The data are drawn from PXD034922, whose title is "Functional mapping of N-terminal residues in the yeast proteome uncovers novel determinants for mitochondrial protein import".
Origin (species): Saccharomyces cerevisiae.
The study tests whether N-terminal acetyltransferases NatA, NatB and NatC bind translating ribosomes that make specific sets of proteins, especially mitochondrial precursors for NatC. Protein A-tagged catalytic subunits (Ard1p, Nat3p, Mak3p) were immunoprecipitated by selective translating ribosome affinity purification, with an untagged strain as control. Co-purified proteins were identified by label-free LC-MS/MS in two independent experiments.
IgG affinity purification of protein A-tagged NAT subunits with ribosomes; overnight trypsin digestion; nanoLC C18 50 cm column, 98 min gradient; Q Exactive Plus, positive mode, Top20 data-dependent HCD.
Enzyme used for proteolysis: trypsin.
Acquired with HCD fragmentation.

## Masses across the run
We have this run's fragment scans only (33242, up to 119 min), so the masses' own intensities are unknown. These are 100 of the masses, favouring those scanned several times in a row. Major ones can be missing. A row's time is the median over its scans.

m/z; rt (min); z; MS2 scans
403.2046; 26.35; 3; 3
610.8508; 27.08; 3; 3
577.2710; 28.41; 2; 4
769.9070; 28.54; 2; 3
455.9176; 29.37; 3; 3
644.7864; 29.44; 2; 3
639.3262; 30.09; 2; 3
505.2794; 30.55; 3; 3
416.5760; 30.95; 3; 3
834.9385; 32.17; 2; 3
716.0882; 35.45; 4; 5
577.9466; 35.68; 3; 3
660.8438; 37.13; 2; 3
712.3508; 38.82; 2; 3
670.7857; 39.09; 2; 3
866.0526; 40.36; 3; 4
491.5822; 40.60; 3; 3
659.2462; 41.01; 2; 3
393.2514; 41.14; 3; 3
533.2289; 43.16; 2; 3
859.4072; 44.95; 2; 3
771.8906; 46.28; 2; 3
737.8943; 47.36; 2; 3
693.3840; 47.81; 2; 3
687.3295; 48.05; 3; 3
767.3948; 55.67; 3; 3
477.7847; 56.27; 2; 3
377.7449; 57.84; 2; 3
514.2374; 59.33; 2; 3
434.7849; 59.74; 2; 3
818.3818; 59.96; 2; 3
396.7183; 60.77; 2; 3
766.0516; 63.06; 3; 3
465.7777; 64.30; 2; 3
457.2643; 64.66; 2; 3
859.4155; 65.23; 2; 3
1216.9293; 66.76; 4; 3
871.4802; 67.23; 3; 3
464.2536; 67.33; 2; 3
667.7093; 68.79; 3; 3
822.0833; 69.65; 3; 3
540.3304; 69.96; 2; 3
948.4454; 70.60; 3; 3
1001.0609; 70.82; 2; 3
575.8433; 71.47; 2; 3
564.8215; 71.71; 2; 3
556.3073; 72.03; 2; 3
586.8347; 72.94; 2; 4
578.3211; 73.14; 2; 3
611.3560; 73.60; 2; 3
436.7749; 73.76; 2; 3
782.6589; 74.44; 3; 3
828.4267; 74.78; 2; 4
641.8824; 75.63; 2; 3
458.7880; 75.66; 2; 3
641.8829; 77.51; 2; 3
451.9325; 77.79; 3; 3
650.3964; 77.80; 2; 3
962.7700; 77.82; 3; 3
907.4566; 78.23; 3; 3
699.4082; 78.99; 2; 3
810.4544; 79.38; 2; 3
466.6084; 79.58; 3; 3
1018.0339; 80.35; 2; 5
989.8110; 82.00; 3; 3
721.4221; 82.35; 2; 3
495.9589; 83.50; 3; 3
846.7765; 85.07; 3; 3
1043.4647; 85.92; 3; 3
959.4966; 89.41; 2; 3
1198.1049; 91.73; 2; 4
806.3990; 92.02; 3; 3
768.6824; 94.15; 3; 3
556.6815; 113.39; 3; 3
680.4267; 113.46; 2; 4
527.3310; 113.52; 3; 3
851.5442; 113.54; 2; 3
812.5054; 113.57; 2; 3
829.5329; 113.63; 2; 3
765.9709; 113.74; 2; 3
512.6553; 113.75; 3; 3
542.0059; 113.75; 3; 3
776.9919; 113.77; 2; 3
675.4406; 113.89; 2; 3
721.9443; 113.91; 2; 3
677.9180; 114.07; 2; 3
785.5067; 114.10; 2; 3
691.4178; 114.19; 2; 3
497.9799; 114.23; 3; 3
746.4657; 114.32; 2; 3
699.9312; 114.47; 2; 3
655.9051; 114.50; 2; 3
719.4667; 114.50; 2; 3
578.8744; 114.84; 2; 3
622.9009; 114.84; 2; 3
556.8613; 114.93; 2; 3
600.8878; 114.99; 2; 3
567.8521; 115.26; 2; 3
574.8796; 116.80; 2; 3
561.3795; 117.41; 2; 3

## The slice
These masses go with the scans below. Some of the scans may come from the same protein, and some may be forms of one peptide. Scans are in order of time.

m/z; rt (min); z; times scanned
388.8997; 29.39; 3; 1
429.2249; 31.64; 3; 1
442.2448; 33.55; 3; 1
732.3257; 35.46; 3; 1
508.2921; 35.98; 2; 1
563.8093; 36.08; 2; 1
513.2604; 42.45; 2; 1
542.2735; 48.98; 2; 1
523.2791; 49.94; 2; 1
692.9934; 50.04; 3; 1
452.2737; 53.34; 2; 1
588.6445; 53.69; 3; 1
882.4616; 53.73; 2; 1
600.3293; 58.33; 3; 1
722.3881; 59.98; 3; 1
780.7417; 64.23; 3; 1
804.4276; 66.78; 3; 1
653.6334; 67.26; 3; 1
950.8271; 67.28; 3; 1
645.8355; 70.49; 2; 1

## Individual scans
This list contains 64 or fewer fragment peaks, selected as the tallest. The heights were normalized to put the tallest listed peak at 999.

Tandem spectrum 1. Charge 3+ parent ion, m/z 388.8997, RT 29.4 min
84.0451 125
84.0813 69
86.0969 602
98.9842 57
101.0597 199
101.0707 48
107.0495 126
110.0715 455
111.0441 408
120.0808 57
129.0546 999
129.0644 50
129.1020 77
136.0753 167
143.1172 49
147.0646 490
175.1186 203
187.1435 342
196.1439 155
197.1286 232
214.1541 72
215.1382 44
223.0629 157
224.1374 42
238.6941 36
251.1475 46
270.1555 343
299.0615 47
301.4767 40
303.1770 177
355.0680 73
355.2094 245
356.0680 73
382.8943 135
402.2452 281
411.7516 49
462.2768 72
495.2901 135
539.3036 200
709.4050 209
Interpretation: QLTLGLHVQR
ID confidence: high, 99%
Matched peaks: 175.1186 is y1 | 303.1770 is y2 | 402.2452 is y3 | 539.3036 is y4 | 270.1555 is y4(2+) | 709.4050 is y6 | 355.2094 is y6(2+) | 411.7516 is y7(2+) | 462.2768 is y8(2+) | 224.1374 is b2-H2O | 495.2901 is b5-H2O | 101.0707 is a1 | 214.1541 is a2 | 382.8943 is p-H2O(3+) | 187.1435 is int LT-CO | 197.1286 is int LT-H2O | 215.1382 is int LT | 251.1475 is int LH | 84.0451 is Imm-Q-NH3 | 86.0969 is Imm-L/I | 110.0715 is Imm-H

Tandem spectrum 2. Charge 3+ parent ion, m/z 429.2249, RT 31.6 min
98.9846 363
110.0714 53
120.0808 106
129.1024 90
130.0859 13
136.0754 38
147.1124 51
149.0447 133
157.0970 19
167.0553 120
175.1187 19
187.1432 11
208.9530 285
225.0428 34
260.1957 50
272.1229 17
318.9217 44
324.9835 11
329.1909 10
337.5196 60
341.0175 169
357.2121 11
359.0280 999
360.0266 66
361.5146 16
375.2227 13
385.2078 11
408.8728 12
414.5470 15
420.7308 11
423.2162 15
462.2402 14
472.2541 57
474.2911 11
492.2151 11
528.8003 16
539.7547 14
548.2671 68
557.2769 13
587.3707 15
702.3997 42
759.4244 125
Interpretation: none found

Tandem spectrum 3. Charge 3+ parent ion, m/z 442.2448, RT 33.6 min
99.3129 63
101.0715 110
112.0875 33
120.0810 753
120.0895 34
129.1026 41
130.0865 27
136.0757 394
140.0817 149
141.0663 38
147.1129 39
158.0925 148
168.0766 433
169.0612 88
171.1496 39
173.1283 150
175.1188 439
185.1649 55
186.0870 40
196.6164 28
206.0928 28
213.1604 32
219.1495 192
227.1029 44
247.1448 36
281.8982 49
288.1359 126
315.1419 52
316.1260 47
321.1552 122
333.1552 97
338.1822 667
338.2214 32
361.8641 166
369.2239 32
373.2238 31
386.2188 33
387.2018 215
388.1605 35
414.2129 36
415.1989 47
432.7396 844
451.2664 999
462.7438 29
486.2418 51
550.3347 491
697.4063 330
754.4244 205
Interpretation: not identified

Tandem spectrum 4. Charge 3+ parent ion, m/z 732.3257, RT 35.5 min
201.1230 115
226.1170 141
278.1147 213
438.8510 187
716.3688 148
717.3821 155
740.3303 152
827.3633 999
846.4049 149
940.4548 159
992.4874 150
Interpretation: YNPSTYVDNNSISNSSNYR
ID confidence: low, 60%
Not ruled out: another sequence or form (low, 40%)
Matched peaks: 740.3303 is y6 | 827.3633 is y7 | 940.4548 is y8 | 278.1147 is b2 | 201.1230 is int SI

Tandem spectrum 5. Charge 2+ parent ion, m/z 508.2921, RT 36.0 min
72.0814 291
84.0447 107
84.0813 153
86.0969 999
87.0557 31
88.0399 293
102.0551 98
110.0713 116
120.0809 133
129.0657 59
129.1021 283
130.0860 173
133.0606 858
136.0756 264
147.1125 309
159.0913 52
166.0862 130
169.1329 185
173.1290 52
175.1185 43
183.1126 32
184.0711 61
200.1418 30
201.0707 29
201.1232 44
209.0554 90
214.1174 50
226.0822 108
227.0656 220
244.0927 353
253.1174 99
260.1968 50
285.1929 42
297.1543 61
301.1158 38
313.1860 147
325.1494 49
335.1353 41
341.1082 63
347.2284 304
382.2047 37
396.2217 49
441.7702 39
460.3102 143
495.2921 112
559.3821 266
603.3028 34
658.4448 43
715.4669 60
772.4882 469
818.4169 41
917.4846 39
Interpretation: DQGGVVISIK
ID confidence: high, 99%
Matched peaks: 147.1125 is y1 | 260.1968 is y2 | 347.2284 is y3 | 460.3102 is y4 | 559.3821 is y5 | 658.4448 is y6 | 715.4669 is y7 | 772.4882 is y8 | 244.0927 is b2 | 301.1158 is b3 | 129.1021 is y1-H2O | 130.0860 is y1-NH3 | 441.7702 is y9-H2O(2+) | 226.0822 is b2-H2O | 227.0656 is b2-NH3 | 341.1082 is b4-NH3 | 88.0399 is a1 | 173.1290 is int IS-CO | 183.1126 is int IS-H2O | 201.1232 is int IS | 214.1174 is int GGV | 313.1860 is int GGVV | 72.0814 is Imm-V | 84.0447 is Imm-Q-NH3 | 84.0813 is Imm-K-NH3 | 86.0969 is Imm-L/I

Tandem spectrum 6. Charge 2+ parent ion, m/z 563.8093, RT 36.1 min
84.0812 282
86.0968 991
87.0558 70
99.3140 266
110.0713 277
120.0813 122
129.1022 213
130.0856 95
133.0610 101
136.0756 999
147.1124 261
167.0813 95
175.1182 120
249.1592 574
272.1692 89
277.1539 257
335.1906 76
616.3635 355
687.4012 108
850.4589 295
Interpretation: LYYAPALTSK
ID confidence: high, 99%
Matched peaks: 147.1124 is y1 | 335.1906 is y3 | 616.3635 is y6 | 687.4012 is y7 | 850.4589 is y8 | 277.1539 is b2 | 129.1022 is y1-H2O | 130.0856 is y1-NH3 | 249.1592 is a2 | 84.0812 is Imm-K-NH3 | 86.0968 is Imm-L/I | 136.0756 is Imm-Y

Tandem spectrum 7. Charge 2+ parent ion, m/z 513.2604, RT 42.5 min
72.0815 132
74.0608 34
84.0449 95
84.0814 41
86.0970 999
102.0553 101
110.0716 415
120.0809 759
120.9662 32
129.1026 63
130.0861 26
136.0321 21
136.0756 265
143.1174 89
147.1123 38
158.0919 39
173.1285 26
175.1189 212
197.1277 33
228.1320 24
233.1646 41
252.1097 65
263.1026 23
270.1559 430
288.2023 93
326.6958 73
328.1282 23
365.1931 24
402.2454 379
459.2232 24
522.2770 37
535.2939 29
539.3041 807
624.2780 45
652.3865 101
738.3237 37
Interpretation: [-17.0265]-QDFIHNLR
ID confidence: high, 99%
Matched peaks: 175.1189 is y1 | 288.2023 is y2 | 402.2454 is y3 | 539.3041 is y4 | 270.1559 is y4(2+) | 652.3865 is y5 | 326.6958 is y5(2+) | 624.2780 is b5 | 738.3237 is b6 | 158.0919 is y1-NH3 | 522.2770 is y4-NH3 | 84.0449 is a1 | 228.1320 is int NL | 252.1097 is int HN | 263.1026 is int DF | 365.1931 is int IHN | 86.0970 is Imm-L/I | 110.0716 is Imm-H | 120.0809 is Imm-F

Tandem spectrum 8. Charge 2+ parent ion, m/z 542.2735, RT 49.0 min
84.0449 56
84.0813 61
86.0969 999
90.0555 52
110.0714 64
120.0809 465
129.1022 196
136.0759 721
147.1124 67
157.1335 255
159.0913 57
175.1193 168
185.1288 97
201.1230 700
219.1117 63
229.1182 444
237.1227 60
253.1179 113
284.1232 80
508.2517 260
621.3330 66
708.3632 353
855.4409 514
Interpretation: VEFSIGFER
ID confidence: medium, 80%
Not ruled out: another sequence or form (very low, 20%)
Matched peaks: 175.1193 is y1 | 508.2517 is y4 | 621.3330 is y5 | 708.3632 is y6 | 855.4409 is y7 | 229.1182 is b2 | 201.1230 is a2 | 84.0449 is Imm-E-H2O | 86.0969 is Imm-L/I | 120.0809 is Imm-F

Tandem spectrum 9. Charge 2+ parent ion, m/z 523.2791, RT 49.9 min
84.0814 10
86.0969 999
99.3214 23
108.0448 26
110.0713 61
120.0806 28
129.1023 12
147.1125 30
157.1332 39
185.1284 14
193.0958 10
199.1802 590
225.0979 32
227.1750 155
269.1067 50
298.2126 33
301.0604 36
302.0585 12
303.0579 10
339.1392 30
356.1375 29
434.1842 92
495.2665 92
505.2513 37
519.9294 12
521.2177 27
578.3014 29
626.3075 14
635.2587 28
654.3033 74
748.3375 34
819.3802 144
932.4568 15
Interpretation: IIALNSHMF
ID confidence: high, 99%
Matched peaks: 434.1842 is y3 | 521.2177 is y4 | 635.2587 is y5 | 748.3375 is y6 | 819.3802 is y7 | 932.4568 is y8 | 227.1750 is b2 | 298.2126 is b3 | 199.1802 is a2 | 157.1332 is int IA-CO | 185.1284 is int IA | 225.0979 is int SH | 269.1067 is int HM | 339.1392 is int NSH | 356.1375 is int SHM | 86.0969 is Imm-L/I | 110.0713 is Imm-H | 120.0806 is Imm-F

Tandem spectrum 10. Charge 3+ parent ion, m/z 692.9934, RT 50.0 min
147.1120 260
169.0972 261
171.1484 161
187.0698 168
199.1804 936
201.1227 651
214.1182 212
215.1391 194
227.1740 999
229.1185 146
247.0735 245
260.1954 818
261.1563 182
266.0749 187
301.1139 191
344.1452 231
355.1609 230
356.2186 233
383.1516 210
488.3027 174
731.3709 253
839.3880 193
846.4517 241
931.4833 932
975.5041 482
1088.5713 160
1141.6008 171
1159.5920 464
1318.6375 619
Interpretation: VNGEMDIDDIEDDKLDLK
ID confidence: high, 99%
Matched peaks: 147.1120 is y1 | 260.1954 is y2 | 488.3027 is y4 | 846.4517 is y7 | 975.5041 is y8 | 1088.5713 is y9 | 1318.6375 is y11 | 839.3880 is y14(2+) | 214.1182 is b2 | 383.1516 is b4-NH3 | 301.1139 is int NGE | 344.1452 is int DID

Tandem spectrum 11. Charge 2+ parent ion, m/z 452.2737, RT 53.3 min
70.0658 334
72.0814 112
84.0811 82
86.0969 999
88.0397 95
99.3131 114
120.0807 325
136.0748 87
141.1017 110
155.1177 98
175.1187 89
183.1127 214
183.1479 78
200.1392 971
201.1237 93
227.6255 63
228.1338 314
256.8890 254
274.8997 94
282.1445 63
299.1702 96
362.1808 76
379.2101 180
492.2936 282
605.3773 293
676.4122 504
Interpretation: NLALLFGR
ID confidence: high, 99%
Matched peaks: 175.1187 is y1 | 379.2101 is y3 | 492.2936 is y4 | 605.3773 is y5 | 676.4122 is y6 | 228.1338 is b2 | 299.1702 is b3 | 362.1808 is y3-NH3 | 282.1445 is b3-NH3 | 200.1392 is a2 | 86.0969 is Imm-L/I | 120.0807 is Imm-F

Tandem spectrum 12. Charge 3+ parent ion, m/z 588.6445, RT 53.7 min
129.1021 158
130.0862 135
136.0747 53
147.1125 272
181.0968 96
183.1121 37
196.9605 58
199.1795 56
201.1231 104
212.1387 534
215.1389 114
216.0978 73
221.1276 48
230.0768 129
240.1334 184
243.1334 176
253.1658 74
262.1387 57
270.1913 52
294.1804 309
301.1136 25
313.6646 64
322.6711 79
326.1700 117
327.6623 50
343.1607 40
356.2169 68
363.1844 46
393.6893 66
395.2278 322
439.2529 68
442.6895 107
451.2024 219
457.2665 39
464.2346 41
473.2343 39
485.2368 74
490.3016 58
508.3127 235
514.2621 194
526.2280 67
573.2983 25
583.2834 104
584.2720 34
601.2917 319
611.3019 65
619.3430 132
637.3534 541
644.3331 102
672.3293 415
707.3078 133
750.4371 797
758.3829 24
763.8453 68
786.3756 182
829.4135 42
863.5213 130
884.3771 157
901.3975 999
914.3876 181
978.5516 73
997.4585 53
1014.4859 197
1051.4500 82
Interpretation: IREDSANDLLELTFK
ID confidence: high, 99%
Matched peaks: 147.1125 is y1 | 294.1804 is y2 | 395.2278 is y3 | 508.3127 is y4 | 637.3534 is y5 | 750.4371 is y6 | 863.5213 is y7 | 978.5516 is y8 | 270.1913 is b2 | 514.2621 is b4 | 601.2917 is b5 | 672.3293 is b6 | 786.3756 is b7 | 393.6893 is b7(2+) | 901.3975 is b8 | 451.2024 is b8(2+) | 1014.4859 is b9 | 129.1021 is y1-H2O | 130.0862 is y1-NH3 | 490.3016 is y4-H2O | 619.3430 is y5-H2O | 253.1658 is b2-NH3 | 583.2834 is b5-H2O | 327.6623 is b6-H2O(2+) | 884.3771 is b8-NH3 | 442.6895 is b8-NH3(2+) | 997.4585 is b9-NH3 | 573.2983 is a5 | 644.3331 is a6 | 215.1389 is int LT | 230.0768 is int ND | 243.1334 is int LE | 301.1136 is int AND | 343.1607 is int NDL | 356.2169 is int LLE | 457.2665 is int LELT

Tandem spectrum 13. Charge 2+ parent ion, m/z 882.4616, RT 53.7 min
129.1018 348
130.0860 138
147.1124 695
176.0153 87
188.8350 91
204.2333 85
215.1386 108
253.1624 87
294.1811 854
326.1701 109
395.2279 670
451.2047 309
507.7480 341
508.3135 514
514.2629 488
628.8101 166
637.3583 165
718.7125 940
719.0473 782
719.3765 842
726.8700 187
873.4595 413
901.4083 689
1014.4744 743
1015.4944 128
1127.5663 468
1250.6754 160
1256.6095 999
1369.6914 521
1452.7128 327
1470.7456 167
The same neutral mass as scan 12, in a different charge state and at about the same time. Recurring here: that scan's b8, b8(2+), b9, y1, y2, y3, y4 and y5.
Interpretation: IREDSANDLLELTFK
ID confidence: high, 99%
Matched peaks: 147.1124 is y1 | 294.1811 is y2 | 395.2279 is y3 | 508.3135 is y4 | 637.3583 is y5 | 1250.6754 is y11 | 514.2629 is b4 | 901.4083 is b8 | 451.2047 is b8(2+) | 1014.4744 is b9 | 507.7480 is b9(2+) | 1127.5663 is b10 | 1256.6095 is b11 | 628.8101 is b11(2+) | 1369.6914 is b12 | 1470.7456 is b13 | 129.1018 is y1-H2O | 130.0860 is y1-NH3 | 253.1624 is b2-NH3 | 1452.7128 is b13-H2O | 726.8700 is b13-H2O(2+) | 873.4595 is p-H2O(2+) | 215.1386 is int LT

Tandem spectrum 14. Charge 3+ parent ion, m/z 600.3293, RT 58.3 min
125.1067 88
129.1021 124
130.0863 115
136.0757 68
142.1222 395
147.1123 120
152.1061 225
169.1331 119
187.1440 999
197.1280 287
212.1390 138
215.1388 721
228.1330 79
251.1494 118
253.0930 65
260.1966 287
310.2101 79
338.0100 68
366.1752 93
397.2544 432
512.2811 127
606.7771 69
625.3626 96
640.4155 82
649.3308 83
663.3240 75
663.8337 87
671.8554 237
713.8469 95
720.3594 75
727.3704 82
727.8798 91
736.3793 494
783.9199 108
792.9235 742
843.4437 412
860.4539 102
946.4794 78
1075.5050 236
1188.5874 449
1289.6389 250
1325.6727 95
Interpretation: LTLEEGRDFLLDHLK
ID confidence: high, 99%
Matched peaks: 147.1123 is y1 | 260.1966 is y2 | 397.2544 is y3 | 512.2811 is y4 | 625.3626 is y5 | 671.8554 is y11(2+) | 736.3793 is y12(2+) | 792.9235 is y13(2+) | 843.4437 is y14(2+) | 215.1388 is b2 | 129.1021 is y1-H2O | 130.0863 is y1-NH3 | 1325.6727 is y11-NH3 | 727.3704 is y12-H2O(2+) | 783.9199 is y13-H2O(2+) | 197.1280 is b2-H2O | 310.2101 is b3-H2O | 187.1440 is a2 | 251.1494 is int HL | 253.0930 is int DH | 366.1752 is int LDH

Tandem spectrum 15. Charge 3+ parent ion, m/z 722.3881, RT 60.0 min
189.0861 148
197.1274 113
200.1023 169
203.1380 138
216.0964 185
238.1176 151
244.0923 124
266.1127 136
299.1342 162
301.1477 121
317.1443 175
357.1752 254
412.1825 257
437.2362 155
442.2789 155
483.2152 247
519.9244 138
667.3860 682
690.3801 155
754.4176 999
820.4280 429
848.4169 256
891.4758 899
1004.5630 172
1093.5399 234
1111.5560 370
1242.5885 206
Interpretation: TSQLNELVEFLHSPQPAVR
ID confidence: fairly high, 90%
Matched peaks: 442.2789 is y4 | 667.3860 is y6 | 754.4176 is y7 | 891.4758 is y8 | 1004.5630 is y9 | 189.0861 is b2 | 317.1443 is b3 | 437.2362 is y8-H2O(2+) | 299.1342 is b3-H2O | 216.0964 is int SQ | 244.0923 is int NE | 357.1752 is int LNE

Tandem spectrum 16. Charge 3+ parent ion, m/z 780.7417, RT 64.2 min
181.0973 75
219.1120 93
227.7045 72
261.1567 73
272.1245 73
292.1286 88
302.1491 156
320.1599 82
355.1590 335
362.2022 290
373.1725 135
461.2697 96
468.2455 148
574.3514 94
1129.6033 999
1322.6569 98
Interpretation: YQLSQTLLAYDNNIELVTNK
ID confidence: fairly high, 90%
Matched peaks: 261.1567 is y2 | 362.2022 is y3 | 461.2697 is y4 | 574.3514 is y5 | 1322.6569 is y11 | 292.1286 is b2

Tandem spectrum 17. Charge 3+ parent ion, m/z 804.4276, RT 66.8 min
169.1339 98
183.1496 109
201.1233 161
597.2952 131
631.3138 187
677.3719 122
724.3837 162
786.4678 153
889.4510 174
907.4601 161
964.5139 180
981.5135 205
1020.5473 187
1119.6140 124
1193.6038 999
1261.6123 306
Interpretation: LAQHNIETLVVPDSAVFALMSR
ID confidence: fairly high, 90%
Matched peaks: 724.3837 is y6 | 981.5135 is y9 | 1193.6038 is y11 | 597.2952 is y11(2+) | 677.3719 is b6 | 907.4601 is b8 | 1020.5473 is b9 | 1119.6140 is b10 | 889.4510 is b8-H2O

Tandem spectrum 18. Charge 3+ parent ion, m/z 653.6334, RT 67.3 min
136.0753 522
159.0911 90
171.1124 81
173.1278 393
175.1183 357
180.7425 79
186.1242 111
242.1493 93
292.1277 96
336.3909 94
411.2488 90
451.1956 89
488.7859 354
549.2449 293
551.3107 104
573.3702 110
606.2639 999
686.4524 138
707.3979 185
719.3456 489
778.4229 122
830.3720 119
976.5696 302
Interpretation: VAAWWDYGYQIGGMADR
ID confidence: fairly high, 90%
Matched peaks: 175.1183 is y1 | 549.2449 is y5 | 606.2639 is y6 | 719.3456 is y7 | 171.1124 is b2 | 242.1493 is b3 | 830.3720 is y8-NH3 | 292.1277 is int YQ | 136.0753 is Imm-Y | 159.0911 is Imm-W

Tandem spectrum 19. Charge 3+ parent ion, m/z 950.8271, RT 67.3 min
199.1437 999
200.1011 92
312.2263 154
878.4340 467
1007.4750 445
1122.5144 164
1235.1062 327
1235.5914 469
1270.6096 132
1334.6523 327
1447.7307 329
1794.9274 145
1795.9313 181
Interpretation: VVIAGAMWNNPHLLVLDEPTNYLDR
ID confidence: fairly high, 90%
Matched peaks: 878.4340 is y7 | 1007.4750 is y8 | 1122.5144 is y9 | 1235.5914 is y10 | 1334.6523 is y11 | 1447.7307 is y12 | 1794.9274 is y15 | 199.1437 is b2 | 312.2263 is b3 | 200.1011 is int AGA | 1795.9313 is y15+i

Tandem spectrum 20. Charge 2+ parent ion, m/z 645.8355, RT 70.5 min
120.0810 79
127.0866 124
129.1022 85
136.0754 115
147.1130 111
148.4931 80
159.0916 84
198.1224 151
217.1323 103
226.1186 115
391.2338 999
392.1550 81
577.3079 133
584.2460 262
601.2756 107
Interpretation: unassigned

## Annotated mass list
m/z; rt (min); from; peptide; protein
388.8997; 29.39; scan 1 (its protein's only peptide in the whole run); QLTLGLHVQR; MRPL31 (rests on one peptide)
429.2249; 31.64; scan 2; no label; -
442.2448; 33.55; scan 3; no label; -
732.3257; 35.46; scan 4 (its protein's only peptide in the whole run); YNPSTYVDNNSISNSSNYR (uncertain); AIR2, if the peptide is right (rests on one peptide)
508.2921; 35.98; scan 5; DQGGVVISIK; NOP1
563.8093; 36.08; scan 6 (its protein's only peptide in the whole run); LYYAPALTSK; YDR306C (rests on one peptide)
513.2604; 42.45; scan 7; [-17.0265]-QDFIHNLR; NEW1
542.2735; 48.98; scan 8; VEFSIGFER (uncertain); CDC60, if the peptide is right
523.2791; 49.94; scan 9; IIALNSHMF; NOP1
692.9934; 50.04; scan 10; VNGEMDIDDIEDDKLDLK; STO1
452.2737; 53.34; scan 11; NLALLFGR; ROM2
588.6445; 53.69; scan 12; IREDSANDLLELTFK; NEW1
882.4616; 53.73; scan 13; IREDSANDLLELTFK; NEW1
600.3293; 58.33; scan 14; LTLEEGRDFLLDHLK; NEW1
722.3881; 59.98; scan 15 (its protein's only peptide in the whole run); TSQLNELVEFLHSPQPAVR; HGH1 (rests on one peptide)
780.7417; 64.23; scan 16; YQLSQTLLAYDNNIELVTNK; CUE3
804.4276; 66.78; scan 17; LAQHNIETLVVPDSAVFALMSR; GCD7
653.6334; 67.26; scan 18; VAAWWDYGYQIGGMADR; STT3
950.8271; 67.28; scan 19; VVIAGAMWNNPHLLVLDEPTNYLDR; NEW1
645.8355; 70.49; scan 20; no label; -

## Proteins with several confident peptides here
- Scans 5 and 9: 2 peptides of rRNA 2'-O-methyltransferase fibrillarin (NOP1, P15646). These scans cover residues 252-260 and 263-272 of its 327 residues.
- Scans 7, 12, 13, 14 and 19: 4 peptides of [NU+] prion formation protein 1 (NEW1, Q08972). These scans cover residues 294-308, 474-488, 547-554 and 1041-1065 of its 1196 residues.